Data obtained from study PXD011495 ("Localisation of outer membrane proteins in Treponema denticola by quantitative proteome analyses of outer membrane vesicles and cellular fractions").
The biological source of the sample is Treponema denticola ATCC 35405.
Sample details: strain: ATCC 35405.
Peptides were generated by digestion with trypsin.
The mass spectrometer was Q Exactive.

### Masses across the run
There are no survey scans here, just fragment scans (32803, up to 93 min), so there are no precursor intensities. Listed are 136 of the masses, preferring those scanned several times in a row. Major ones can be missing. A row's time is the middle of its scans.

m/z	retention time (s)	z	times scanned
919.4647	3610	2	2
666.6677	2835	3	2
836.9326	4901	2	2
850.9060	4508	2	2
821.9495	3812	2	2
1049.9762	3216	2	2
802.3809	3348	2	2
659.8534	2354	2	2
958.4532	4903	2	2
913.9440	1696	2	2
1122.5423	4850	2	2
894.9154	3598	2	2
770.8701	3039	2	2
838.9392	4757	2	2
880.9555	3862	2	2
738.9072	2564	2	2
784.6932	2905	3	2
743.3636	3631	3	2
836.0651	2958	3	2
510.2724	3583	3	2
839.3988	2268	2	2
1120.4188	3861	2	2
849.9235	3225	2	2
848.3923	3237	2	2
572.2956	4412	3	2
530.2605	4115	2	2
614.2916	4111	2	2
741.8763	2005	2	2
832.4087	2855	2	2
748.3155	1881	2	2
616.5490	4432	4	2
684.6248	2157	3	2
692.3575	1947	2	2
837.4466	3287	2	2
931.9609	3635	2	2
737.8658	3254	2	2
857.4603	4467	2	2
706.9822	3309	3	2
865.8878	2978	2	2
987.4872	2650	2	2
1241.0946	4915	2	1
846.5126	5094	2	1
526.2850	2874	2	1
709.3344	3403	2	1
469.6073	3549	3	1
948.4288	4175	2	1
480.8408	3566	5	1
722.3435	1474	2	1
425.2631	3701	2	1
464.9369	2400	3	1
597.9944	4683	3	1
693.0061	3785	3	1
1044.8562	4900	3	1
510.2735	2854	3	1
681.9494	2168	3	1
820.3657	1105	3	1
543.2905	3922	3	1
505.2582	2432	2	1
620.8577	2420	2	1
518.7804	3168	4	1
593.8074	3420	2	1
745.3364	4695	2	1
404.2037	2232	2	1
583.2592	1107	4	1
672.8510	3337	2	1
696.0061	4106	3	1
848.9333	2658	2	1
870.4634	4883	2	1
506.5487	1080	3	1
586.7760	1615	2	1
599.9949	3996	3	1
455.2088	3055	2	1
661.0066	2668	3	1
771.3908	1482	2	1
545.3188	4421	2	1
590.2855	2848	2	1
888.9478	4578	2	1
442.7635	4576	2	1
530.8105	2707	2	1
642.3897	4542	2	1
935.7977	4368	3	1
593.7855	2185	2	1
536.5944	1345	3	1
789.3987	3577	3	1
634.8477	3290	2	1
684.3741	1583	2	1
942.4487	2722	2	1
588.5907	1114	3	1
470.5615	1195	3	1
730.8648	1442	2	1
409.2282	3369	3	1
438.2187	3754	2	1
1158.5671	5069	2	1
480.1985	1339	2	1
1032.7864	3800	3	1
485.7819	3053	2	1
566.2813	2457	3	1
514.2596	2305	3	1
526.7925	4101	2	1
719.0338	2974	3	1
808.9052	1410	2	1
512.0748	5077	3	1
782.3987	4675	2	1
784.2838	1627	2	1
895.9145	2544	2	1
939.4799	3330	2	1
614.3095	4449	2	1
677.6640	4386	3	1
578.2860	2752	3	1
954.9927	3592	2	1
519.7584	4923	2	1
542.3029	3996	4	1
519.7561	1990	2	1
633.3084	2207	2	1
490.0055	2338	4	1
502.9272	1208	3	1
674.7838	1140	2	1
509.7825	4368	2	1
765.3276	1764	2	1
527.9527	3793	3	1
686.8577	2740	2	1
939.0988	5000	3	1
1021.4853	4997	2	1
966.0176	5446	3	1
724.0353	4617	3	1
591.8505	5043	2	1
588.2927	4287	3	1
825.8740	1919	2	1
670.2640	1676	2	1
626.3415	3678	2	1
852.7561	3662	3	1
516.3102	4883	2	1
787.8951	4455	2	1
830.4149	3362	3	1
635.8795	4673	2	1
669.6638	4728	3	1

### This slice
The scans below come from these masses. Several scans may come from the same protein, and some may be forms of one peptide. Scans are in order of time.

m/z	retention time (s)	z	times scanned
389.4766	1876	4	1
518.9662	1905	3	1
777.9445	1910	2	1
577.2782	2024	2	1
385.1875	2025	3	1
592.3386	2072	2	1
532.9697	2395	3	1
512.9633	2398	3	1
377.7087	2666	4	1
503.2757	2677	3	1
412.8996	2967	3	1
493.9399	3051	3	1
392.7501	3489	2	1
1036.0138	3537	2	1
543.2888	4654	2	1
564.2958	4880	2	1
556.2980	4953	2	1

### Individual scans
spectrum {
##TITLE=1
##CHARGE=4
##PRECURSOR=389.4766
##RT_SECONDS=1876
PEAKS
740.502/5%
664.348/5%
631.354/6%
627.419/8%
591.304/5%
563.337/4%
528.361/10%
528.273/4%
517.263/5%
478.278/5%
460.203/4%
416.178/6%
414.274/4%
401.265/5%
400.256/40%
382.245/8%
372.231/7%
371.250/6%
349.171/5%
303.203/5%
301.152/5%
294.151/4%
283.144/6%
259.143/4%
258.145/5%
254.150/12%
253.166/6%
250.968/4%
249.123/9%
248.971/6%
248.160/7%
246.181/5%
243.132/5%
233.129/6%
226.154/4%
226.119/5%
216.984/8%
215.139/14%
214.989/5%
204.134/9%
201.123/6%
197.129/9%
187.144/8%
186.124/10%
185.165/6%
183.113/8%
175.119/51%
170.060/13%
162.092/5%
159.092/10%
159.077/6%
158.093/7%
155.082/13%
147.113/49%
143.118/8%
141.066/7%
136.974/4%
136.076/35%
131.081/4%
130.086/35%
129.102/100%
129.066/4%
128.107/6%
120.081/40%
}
Hits:
1) LDGKDSAQIVKPGVK - 99%
Fragment annotation:
y1-H2O: 129.102
y1-NH3: 130.086
y1: 147.113
a2: 201.123
y2: 246.181
int PGV: 254.150
a3: 258.145
int DGK: 301.152
y3: 303.203
y4-H2O: 382.245
y4: 400.256
int DGKD: 416.178
y6: 627.419
y7: 740.502

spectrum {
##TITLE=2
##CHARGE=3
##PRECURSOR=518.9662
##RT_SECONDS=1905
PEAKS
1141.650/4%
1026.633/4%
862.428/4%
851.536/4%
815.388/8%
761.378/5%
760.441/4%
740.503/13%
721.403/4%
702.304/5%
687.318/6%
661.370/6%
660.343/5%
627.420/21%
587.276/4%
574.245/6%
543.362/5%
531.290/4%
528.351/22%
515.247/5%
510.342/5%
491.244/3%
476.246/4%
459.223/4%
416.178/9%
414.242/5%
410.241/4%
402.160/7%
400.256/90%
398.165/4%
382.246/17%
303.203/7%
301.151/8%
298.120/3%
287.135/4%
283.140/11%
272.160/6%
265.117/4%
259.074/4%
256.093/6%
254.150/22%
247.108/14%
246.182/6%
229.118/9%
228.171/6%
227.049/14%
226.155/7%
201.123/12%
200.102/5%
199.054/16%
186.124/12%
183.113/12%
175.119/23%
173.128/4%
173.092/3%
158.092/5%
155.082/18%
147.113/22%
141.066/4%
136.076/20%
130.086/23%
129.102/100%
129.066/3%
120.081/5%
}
The same neutral mass as scan 1, at another charge and at about the same time. Shared peaks include scan 1's y1, y2, y3, y4, y6 and y7.
Hits:
1) LDGKDSAQIVKPGVK - 99%
Fragment annotation:
y1-H2O: 129.102
y1-NH3: 130.086
y1: 147.113
a2: 201.123
y2-H2O: 228.171
b2: 229.118
y2: 246.182
int PGV: 254.150
int SAQ: 287.135
int DGK: 301.151
y3: 303.203
y4-H2O: 382.246
y4: 400.256
int DSAQ: 402.160
int DGKD: 416.178
y5: 528.351
y6: 627.420
y14++: 721.403
y7: 740.503
b8: 815.388
y8-NH3: 851.536
y10: 1026.633
y11: 1141.650

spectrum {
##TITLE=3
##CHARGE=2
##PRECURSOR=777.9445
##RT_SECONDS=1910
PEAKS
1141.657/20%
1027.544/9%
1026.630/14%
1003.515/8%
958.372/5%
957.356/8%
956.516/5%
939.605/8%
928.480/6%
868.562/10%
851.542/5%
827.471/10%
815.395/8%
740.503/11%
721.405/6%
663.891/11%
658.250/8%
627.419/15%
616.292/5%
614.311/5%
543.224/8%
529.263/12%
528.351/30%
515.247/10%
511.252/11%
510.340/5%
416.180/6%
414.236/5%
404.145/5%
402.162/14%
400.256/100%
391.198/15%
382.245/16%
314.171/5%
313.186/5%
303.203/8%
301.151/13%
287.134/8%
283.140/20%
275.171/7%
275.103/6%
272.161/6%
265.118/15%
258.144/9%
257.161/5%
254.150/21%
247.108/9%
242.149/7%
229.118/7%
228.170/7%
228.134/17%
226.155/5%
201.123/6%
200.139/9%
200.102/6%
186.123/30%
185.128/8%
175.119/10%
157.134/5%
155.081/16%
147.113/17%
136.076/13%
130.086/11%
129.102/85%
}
The same neutral mass as scan 2, in a different charge state and at about the same time. The peaks in common include scan 2's y3, y4, y5, y6, y7, y10, y11 and y14++.
Hits:
1) LDGKDSAQIVKPGVK - 99%
Fragment annotation:
y1-H2O: 129.102
y1-NH3: 130.086
y1: 147.113
int PG: 155.081
int GK: 186.123
int AQ: 200.102
a2: 201.123
int KP: 226.155
y2-H2O: 228.170
b2: 229.118
int QI: 242.149
int PGV: 254.150
a3: 258.144
int SAQ: 287.134
int DGK: 301.151
y3: 303.203
int AQI: 313.186
y4-H2O: 382.245
y4: 400.256
int DSAQ: 402.162
b4: 414.236
int DGKD: 416.180
b5-H2O: 511.252
y5: 528.351
b5: 529.263
b6: 616.292
y6: 627.419
y13++: 663.891
y14++: 721.405
y7: 740.503
b8: 815.395
y8-NH3: 851.542
y8: 868.562
b9: 928.480
y9: 939.605
y10: 1026.630
b10: 1027.544
y11: 1141.657

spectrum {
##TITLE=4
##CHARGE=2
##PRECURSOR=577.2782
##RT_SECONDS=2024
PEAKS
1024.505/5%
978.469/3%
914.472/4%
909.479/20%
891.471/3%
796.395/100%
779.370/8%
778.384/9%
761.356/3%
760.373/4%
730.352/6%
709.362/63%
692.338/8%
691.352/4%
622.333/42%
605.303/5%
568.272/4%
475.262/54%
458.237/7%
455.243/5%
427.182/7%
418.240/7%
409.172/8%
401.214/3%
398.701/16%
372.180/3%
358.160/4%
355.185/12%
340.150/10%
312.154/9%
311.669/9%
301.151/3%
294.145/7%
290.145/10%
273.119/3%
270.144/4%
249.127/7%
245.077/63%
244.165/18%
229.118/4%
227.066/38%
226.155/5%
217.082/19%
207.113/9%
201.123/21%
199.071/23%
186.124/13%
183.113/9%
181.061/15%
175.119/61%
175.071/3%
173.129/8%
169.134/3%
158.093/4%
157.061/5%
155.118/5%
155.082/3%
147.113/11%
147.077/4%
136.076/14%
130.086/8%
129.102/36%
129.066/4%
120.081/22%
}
Hits:
1) EDLSSFGKDR - 99%
Fragment annotation:
F immonium: 120.081
int SS-CO: 147.077
int SS-H2O: 157.061
y1-NH3: 158.093
int LS-CO: 173.129
int SS: 175.071
y1: 175.119
int LS-H2O: 183.113
int GK: 186.124
int LS: 201.123
a2: 217.082
b2-H2O: 227.066
int DL: 229.118
b2: 245.077
y2-NH3: 273.119
y2: 290.145
int GKD: 301.151
y5++: 311.669
b3-H2O: 340.150
y6++: 355.185
b3: 358.160
y7++: 398.701
y3-NH3: 401.214
y3: 418.240
b4-H2O: 427.182
y8++: 455.243
y4-NH3: 458.237
y4: 475.262
prec-H2O++: 568.272
y5-NH3: 605.303
y5: 622.333
y6-H2O: 691.352
y6-NH3: 692.338
y6: 709.362
y7-H2O: 778.384
y7-NH3: 779.370
y7: 796.395
y8-H2O: 891.471
y8: 909.479
y9: 1024.505

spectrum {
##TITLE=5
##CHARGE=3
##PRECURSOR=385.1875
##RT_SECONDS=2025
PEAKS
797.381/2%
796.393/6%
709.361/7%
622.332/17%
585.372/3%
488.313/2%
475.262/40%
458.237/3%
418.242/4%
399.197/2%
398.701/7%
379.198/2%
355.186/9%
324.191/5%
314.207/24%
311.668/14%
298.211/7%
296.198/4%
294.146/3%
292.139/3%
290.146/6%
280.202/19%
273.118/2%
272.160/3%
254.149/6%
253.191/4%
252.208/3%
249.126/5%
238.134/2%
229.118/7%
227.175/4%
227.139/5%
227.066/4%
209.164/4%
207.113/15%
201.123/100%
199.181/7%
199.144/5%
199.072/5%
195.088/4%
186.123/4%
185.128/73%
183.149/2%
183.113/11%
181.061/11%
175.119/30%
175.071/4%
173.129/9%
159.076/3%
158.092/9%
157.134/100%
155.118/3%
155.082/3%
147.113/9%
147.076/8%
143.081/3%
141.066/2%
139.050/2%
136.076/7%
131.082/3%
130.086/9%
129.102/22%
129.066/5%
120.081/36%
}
The same neutral mass as scan 4, in a different charge state and at about the same time. Recurring here: that scan's y3, y4, y5, y5++, y6, y6++, y7 and y7++.
Hits:
1) EDLSSFGKDR - 99%
Fragment annotation:
F immonium: 120.081
y1-NH3: 158.092
y1: 175.119
b2-H2O: 227.066
y4++: 238.134
y2-NH3: 273.118
y2: 290.146
y5++: 311.668
y6++: 355.186
y7++: 398.701
y3: 418.242
y4-NH3: 458.237
y4: 475.262
y5: 622.332
y6: 709.361
y7: 796.393

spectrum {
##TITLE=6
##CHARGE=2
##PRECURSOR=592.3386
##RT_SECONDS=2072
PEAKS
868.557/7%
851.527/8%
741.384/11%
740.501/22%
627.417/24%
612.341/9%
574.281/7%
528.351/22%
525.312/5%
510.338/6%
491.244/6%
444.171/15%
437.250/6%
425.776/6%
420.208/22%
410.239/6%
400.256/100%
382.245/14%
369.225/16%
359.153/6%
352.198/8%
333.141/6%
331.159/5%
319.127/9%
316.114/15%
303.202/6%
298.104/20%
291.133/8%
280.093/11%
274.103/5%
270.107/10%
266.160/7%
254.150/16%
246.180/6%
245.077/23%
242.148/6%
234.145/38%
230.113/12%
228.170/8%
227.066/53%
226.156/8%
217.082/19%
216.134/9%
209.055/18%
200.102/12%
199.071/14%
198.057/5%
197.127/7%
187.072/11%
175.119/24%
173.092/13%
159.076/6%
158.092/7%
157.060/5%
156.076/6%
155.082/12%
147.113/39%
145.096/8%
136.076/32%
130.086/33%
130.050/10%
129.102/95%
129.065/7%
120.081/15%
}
Relative to scan 3, this peptide measures about 371.21 Da lighter. Shared peaks include scan 3's y1, y3, y4, y5, y6, y7 and y8. Shifted by that mass: that scan's b6 to 245.077 (b2 here), b8 to 444.171 (b4 here).
Hits:
1) [Acetyl]-DSAQIVKPGVK - 90%
Fragment annotation:
y1-H2O: 129.102
a1: 130.050
y1-NH3: 130.086
y1: 147.113
int PG: 155.082
int SA: 159.076
int AQ: 200.102
a2: 217.082
int KP: 226.156
b2-H2O: 227.066
y2-H2O: 228.170
int QI: 242.148
b2: 245.077
y2: 246.180
int PGV: 254.150
b3-H2O: 298.104
y3: 303.202
b3: 316.114
y4-H2O: 382.245
y4: 400.256
b4: 444.171
y5: 528.351
y6: 627.417
y7: 740.501
y8-NH3: 851.527
y8: 868.557

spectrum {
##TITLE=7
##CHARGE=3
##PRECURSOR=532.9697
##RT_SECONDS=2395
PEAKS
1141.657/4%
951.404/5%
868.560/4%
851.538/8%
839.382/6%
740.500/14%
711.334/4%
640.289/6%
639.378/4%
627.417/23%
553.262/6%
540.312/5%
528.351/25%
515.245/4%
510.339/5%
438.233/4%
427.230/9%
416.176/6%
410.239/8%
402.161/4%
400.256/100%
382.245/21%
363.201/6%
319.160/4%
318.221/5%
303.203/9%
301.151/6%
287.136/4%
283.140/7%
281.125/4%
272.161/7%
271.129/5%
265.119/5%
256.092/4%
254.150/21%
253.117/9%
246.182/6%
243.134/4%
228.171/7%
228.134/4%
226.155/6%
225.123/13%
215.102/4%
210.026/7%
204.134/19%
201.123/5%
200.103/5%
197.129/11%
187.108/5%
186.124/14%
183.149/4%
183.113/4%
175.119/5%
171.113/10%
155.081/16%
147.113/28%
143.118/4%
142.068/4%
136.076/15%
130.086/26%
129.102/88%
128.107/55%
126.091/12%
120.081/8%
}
Compared with scan 1, the neutral mass is about 42.01 Da heavier. The peaks in common include scan 1's y1, y2, y3, y4, y6 and y7.
Hits:
1) [Acetyl]-LDGKDSAQIVKPGVK - 90%
Fragment annotation:
a1: 128.107
y1-H2O: 129.102
y1-NH3: 130.086
y1: 147.113
int PG: 155.081
int GK: 186.124
int AQ: 200.103
int KP: 226.155
y2-H2O: 228.171
a2: 243.134
y2: 246.182
b2-H2O: 253.117
int PGV: 254.150
b2: 271.129
int SAQ: 287.136
int DGK: 301.151
y3: 303.203
y4-H2O: 382.245
y4: 400.256
int DSAQ: 402.161
int DGKD: 416.176
b4-H2O: 438.233
y5: 528.351
b5-H2O: 553.262
y6: 627.417
b6-H2O: 640.289
b7-H2O: 711.334
y7: 740.500
b8-H2O: 839.382
y8-NH3: 851.538
y8: 868.560
y11: 1141.657

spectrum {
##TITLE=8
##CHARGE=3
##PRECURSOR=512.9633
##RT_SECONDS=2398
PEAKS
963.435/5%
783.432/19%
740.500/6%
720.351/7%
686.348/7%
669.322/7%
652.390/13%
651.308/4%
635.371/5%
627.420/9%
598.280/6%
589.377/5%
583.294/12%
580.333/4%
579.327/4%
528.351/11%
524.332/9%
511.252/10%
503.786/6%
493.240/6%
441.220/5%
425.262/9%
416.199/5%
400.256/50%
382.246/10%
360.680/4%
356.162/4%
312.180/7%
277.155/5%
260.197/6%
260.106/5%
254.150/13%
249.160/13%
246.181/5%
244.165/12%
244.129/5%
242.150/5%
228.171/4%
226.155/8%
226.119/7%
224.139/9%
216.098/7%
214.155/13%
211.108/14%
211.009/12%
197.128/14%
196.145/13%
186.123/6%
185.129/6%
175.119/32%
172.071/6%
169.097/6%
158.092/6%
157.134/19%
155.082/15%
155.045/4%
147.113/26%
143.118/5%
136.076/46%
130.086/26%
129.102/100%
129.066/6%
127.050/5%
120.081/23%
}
Relative to scan 3, this peptide measures about 18.01 Da lighter. Shared peaks include that scan's y1, y4, y5, y6 and y7. Shifted by that mass: that scan's b2 to 211.108, b5 to 511.252, b6 to 598.280.
Hits:
1) LD[Dehydrated]GKDSAQIVKPGVK - 85%
2) another sequence or form - 15%
Fragment annotation:
y1-H2O: 129.102
y1-NH3: 130.086
y1: 147.113
b2: 211.108
y2-H2O: 228.171
y2: 246.181
int PGV: 254.150
y4-H2O: 382.246
y4: 400.256
b5-H2O: 493.240
b5: 511.252
y5: 528.351
b6: 598.280
y6: 627.420
b7-H2O: 651.308
b7: 669.322
y7: 740.500

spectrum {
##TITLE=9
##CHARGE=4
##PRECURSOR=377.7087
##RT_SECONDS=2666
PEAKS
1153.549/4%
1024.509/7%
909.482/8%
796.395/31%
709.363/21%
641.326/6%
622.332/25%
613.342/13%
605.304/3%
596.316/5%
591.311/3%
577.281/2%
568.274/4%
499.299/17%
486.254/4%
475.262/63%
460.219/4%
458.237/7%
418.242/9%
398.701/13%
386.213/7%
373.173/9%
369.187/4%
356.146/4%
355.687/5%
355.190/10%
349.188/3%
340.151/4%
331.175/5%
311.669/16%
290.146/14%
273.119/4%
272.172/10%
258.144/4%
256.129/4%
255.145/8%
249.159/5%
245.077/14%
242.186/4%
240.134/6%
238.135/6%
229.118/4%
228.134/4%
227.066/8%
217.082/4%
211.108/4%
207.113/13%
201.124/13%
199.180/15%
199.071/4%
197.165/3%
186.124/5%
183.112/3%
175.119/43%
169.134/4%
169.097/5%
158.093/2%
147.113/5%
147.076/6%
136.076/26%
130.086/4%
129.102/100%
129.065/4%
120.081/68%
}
Compared with scan 4, the neutral mass is about 354.26 Da heavier. Shared peaks include scan 4's y4, y5, y5++, y6, y7, y7++, y8 and y9.
Hits:
1) LIKEDLSSFGKDR - 99%
Fragment annotation:
F immonium: 120.081
y1-NH3: 158.093
b3-H2O++: 169.134
y1: 175.119
int LS-H2O: 183.112
int GK: 186.124
a2: 199.180
int LS: 201.124
int ED-CO: 217.082
int ED-H2O: 227.066
int DL: 229.118
y4++: 238.135
int KE-H2O: 240.134
int IK: 242.186
int ED: 245.077
int KE: 258.144
y2-NH3: 273.119
y2: 290.146
y5++: 311.669
int KED: 373.173
y7++: 398.701
y3: 418.242
y4-NH3: 458.237
y4: 475.262
int IKED: 486.254
y10-H2O++: 568.274
y10++: 577.281
y5-NH3: 605.304
y5: 622.332
y11++: 641.326
y6: 709.363
y7: 796.395
y8: 909.482
y9: 1024.509
y10: 1153.549

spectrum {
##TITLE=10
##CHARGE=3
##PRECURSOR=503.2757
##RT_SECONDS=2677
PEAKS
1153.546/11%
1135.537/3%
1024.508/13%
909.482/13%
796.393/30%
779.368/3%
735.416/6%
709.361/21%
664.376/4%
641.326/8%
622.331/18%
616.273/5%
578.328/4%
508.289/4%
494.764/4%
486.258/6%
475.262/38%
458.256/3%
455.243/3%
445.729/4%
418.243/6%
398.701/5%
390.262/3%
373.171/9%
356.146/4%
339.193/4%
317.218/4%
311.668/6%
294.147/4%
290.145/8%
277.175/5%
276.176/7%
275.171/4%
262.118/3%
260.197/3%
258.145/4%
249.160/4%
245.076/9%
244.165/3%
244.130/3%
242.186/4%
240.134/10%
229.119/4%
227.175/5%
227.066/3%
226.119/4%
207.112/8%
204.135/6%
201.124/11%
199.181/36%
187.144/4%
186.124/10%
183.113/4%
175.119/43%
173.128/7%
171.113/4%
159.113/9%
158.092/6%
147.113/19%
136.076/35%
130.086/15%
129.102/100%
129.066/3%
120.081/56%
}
Same neutral mass as scan 9, in a different charge state and at about the same time. Recurring here: that scan's y5++, y6, y7, y7++, y8, y9, y10 and y11++.
Hits:
1) LIKEDLSSFGKDR - 99%
Fragment annotation:
F immonium: 120.081
y1-NH3: 158.092
int LS-CO: 173.128
y1: 175.119
int LS-H2O: 183.113
int GK: 186.124
a2: 199.181
int LS: 201.124
int ED-H2O: 227.066
b2: 227.175
int DL: 229.119
int KE-H2O: 240.134
int IK: 242.186
int KD: 244.130
int ED: 245.076
int KE: 258.145
y2: 290.145
y5++: 311.668
int KED: 373.171
y7++: 398.701
y3: 418.243
y8++: 455.243
y4: 475.262
int IKED: 486.258
y5: 622.331
y11++: 641.326
y6: 709.361
y7-NH3: 779.368
y7: 796.393
y8: 909.482
y9: 1024.508
y10-H2O: 1135.537
y10: 1153.546

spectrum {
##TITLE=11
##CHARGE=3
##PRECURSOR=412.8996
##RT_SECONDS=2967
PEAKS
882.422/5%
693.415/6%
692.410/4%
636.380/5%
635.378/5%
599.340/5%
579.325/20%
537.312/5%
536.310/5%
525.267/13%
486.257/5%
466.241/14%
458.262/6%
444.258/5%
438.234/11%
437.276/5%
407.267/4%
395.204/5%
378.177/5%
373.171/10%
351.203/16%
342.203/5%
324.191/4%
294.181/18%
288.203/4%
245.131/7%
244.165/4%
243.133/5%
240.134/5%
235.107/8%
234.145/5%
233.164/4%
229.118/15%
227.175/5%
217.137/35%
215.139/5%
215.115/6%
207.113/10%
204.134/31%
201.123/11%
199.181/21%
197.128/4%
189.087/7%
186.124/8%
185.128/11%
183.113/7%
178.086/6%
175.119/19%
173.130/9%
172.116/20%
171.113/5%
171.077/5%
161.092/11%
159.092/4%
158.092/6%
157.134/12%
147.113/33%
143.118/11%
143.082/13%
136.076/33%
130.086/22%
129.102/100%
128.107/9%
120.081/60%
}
Compared with scan 10, the neutral mass is about 271.13 Da lighter. Shared peaks include that scan's b2. Moved by the same mass: that scan's y3 to 147.113 (y1 here), y4 to 204.134 (y2 here), y5 to 351.203 (y3 here), y6 to 438.234 (y4 here), y7 to 525.267 (y5 here).
Hits:
1) LIKEDLSSFGK - 99%
Fragment annotation:
F immonium: 120.081
y1-H2O: 129.102
y1-NH3: 130.086
y1: 147.113
y2-H2O: 186.124
a2: 199.181
y2: 204.134
b2: 227.175
b4-NH3++: 234.145
y3: 351.203
int KED: 373.171
y4: 438.234
int IKED: 486.257
y5: 525.267
b5: 599.340
y8: 882.422

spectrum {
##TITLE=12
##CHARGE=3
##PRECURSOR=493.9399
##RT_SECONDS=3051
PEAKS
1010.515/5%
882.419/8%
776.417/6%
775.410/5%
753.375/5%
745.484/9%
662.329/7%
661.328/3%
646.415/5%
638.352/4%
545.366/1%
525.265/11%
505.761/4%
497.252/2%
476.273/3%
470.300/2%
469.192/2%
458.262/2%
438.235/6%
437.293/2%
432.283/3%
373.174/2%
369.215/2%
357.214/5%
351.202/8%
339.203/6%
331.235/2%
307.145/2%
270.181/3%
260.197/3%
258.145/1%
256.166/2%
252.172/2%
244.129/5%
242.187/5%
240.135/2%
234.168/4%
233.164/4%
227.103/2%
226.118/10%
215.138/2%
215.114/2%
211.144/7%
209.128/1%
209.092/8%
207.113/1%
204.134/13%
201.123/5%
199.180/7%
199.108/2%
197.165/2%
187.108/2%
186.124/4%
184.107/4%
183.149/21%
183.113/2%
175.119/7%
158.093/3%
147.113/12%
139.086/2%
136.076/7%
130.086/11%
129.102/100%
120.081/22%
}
Against scan 11, this peptide measures about 243.12 Da heavier. Shared peaks include that scan's y1, y2, y3, y4, y5 and y8. Shifted by that mass: scan 11's b2 to 470.300 (b4 here).
Hits:
1) DKLIKEDLSSFGK - 99%
Fragment annotation:
F immonium: 120.081
y1-H2O: 129.102
y1-NH3: 130.086
y1: 147.113
y2-H2O: 186.124
y2-NH3: 187.108
y2: 204.134
b2-H2O: 226.118
b2-NH3: 227.103
b2: 244.129
b3-H2O: 339.203
y3: 351.202
b3: 357.214
int KED: 373.174
y4: 438.235
b4: 470.300
y9-NH3++: 497.252
y9++: 505.761
y5: 525.265
y6: 638.352
y7: 753.375
y8: 882.419
y9: 1010.515

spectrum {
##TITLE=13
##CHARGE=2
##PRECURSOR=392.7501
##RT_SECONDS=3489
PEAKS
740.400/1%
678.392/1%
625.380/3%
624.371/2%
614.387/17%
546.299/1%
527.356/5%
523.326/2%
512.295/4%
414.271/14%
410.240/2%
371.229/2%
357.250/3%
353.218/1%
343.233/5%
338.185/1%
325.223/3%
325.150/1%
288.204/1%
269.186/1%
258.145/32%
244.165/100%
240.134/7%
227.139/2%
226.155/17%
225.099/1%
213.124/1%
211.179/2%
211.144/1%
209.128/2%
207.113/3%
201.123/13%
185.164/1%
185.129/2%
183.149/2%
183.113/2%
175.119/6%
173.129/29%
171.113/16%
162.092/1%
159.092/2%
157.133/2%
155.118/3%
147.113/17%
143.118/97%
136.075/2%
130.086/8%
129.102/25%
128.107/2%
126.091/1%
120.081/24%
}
Hits:
1) GLSLGLPK - 99%
Fragment annotation:
y1-H2O: 129.102
y1-NH3: 130.086
a2: 143.118
y1: 147.113
b2: 171.113
int LS-CO: 173.129
int LS-H2O: 183.113
int LP-CO: 183.149
int LS: 201.123
int LP: 211.144
y2-H2O: 226.155
y2-NH3: 227.139
b3-H2O: 240.134
y2: 244.165
b3: 258.145
a4: 343.233
b4-H2O: 353.218
y3: 357.250
b4: 371.229
b5-H2O: 410.240
y4: 414.271
b6-H2O: 523.326
y5: 527.356
y6: 614.387

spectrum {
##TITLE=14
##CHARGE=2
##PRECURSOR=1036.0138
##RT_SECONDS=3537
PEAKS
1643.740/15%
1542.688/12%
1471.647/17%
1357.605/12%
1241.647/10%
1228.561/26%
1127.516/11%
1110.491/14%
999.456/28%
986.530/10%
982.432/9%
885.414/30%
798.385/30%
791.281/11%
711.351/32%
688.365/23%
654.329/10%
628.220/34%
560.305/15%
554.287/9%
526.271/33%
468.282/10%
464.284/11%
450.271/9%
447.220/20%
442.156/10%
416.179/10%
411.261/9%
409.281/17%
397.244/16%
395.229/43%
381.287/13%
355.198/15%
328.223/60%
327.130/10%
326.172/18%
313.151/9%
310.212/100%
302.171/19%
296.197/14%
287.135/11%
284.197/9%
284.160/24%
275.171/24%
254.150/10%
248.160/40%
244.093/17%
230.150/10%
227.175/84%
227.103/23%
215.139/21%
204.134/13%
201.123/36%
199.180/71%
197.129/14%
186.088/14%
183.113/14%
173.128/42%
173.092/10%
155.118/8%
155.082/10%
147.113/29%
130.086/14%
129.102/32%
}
Hits: no reliable match

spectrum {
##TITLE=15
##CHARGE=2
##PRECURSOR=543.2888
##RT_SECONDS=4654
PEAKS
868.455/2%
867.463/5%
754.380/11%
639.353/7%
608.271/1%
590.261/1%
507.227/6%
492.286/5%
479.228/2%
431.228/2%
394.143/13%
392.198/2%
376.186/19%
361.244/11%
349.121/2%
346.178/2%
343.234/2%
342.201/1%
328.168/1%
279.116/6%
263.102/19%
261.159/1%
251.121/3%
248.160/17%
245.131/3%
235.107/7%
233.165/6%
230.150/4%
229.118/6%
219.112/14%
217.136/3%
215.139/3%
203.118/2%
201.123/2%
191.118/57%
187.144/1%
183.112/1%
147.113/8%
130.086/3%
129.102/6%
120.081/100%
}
Hits:
1) AFIDFMLTK - 99%
Fragment annotation:
F immonium: 120.081
y1-H2O: 129.102
y1-NH3: 130.086
y1: 147.113
int LT-CO: 187.144
a2: 191.118
int ID-CO: 201.123
int LT: 215.139
int ML-CO: 217.136
b2: 219.112
int ID: 229.118
y2-H2O: 230.150
int FI-CO: 233.165
int DF-CO: 235.107
int ML: 245.131
y2: 248.160
int FM-CO: 251.121
int FI: 261.159
int DF: 263.102
int FM: 279.116
int MLT-H2O: 328.168
y3-H2O: 343.234
int MLT: 346.178
y3: 361.244
int FID: 376.186
int FML: 392.198
int DFM: 394.143
y4: 492.286
int IDFM: 507.227
y5: 639.353
y6: 754.380
y7: 867.463

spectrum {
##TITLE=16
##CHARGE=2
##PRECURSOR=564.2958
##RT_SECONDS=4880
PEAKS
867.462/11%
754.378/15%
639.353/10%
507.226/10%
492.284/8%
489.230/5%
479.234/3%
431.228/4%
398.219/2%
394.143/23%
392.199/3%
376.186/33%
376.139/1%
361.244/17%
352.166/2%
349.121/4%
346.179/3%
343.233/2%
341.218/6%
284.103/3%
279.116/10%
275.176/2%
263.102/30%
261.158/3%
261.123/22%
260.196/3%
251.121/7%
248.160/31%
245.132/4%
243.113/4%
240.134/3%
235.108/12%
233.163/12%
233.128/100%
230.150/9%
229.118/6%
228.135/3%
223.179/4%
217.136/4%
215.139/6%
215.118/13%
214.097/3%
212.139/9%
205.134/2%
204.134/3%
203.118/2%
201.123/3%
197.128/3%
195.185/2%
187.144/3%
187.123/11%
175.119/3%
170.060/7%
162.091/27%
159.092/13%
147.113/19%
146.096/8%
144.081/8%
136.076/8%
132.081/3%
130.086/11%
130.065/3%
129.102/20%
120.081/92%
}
Compared with scan 15, this peptide measures about 42.01 Da heavier. Recurring here: that scan's y1, y2, y3, y4, y5, y6 and y7. Shifted by that mass: that scan's b2 to 261.123.
Hits:
1) [Acetyl]-AFIDFMLTK - 85%
2) another sequence or form - 15%
Fragment annotation:
F immonium: 120.081
y1-H2O: 129.102
y1-NH3: 130.086
y1: 147.113
int LT-CO: 187.144
int LT-H2O: 197.128
int ID-CO: 201.123
int LT: 215.139
int ML-CO: 217.136
int ID: 229.118
y2-H2O: 230.150
a2: 233.128
int FI-CO: 233.163
int DF-CO: 235.108
b2-H2O: 243.113
int ML: 245.132
y2: 248.160
int FM-CO: 251.121
b2: 261.123
int FI: 261.158
int DF: 263.102
int FM: 279.116
y3-H2O: 343.233
int MLT: 346.179
y3: 361.244
int FID: 376.186
int FML: 392.199
int DFM: 394.143
b4: 489.230
y4: 492.284
int IDFM: 507.226
y5: 639.353
y6: 754.378
y7: 867.462

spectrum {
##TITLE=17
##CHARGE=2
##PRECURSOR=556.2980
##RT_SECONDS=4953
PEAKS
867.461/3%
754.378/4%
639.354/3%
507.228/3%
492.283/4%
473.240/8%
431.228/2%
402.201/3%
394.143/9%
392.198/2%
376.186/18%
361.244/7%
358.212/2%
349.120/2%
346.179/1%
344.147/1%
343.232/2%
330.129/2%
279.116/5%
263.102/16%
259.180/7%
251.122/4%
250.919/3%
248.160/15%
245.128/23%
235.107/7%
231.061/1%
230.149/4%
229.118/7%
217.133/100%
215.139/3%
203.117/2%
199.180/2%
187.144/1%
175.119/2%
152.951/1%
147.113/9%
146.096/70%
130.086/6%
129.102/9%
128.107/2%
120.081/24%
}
Compared with scan 15, this peptide measures about 26.02 Da heavier. The peaks in common include scan 15's y1, y2, y3, y4, y5, y6 and y7. Shifted by that mass: scan 15's b2 to 245.128.
Hits:
1) [Delta:H(2)C(2)]-AFIDFMLTK - 90%
Fragment annotation:
F immonium: 120.081
y1-H2O: 129.102
y1-NH3: 130.086
y1: 147.113
int LT-CO: 187.144
int LT: 215.139
a2: 217.133
int ID: 229.118
y2-H2O: 230.149
int DF-CO: 235.107
b2: 245.128
y2: 248.160
int FM-CO: 251.122
int DF: 263.102
int FM: 279.116
y3-H2O: 343.232
int MLT: 346.179
b3: 358.212
y3: 361.244
int FID: 376.186
int FML: 392.198
int DFM: 394.143
b4: 473.240
y4: 492.283
int IDFM: 507.228
y5: 639.354
y6: 754.378
y7: 867.461

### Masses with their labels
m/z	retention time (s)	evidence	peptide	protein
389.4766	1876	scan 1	LDGKDSAQIVKPGVK	ABC transporter, periplasmic substrate-binding protein (Q73QQ7)
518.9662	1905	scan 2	LDGKDSAQIVKPGVK	ABC transporter, periplasmic substrate-binding protein (Q73QQ7)
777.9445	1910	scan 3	LDGKDSAQIVKPGVK	ABC transporter, periplasmic substrate-binding protein (Q73QQ7)
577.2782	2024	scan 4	EDLSSFGKDR	ABC transporter, periplasmic substrate-binding protein (Q73QQ7)
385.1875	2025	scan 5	EDLSSFGKDR	ABC transporter, periplasmic substrate-binding protein (Q73QQ7)
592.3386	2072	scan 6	[Acetyl]-DSAQIVKPGVK	ABC transporter, periplasmic substrate-binding protein (Q73QQ7)
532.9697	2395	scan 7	[Acetyl]-LDGKDSAQIVKPGVK	ABC transporter, periplasmic substrate-binding protein (Q73QQ7)
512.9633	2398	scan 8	LD[Dehydrated]GKDSAQIVKPGVK	ABC transporter, periplasmic substrate-binding protein (Q73QQ7)
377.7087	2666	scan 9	LIKEDLSSFGKDR	ABC transporter, periplasmic substrate-binding protein (Q73QQ7)
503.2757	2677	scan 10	LIKEDLSSFGKDR	ABC transporter, periplasmic substrate-binding protein (Q73QQ7)
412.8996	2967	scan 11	LIKEDLSSFGK	ABC transporter, periplasmic substrate-binding protein (Q73QQ7)
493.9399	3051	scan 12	DKLIKEDLSSFGK	ABC transporter, periplasmic substrate-binding protein (Q73QQ7)
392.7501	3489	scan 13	GLSLGLPK	ABC transporter, periplasmic substrate-binding protein (Q73QQ7)
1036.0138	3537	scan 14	no label	-
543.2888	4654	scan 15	AFIDFMLTK	ABC transporter, periplasmic substrate-binding protein (Q73QQ7)
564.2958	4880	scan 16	[Acetyl]-AFIDFMLTK	ABC transporter, periplasmic substrate-binding protein (Q73QQ7)
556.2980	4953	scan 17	[Delta:H(2)C(2)]-AFIDFMLTK	ABC transporter, periplasmic substrate-binding protein (Q73QQ7)

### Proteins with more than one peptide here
- Scans 1, 2, 3, 4, 5, 6, 7, 8, 9, 10, 11, 12, 13, 15, 16 and 17: 8 peptides of ABC transporter, periplasmic substrate-binding protein (TDE_0386, Q73QQ7). These scans cover residues 270-278 and 287-324 of its 338 residues.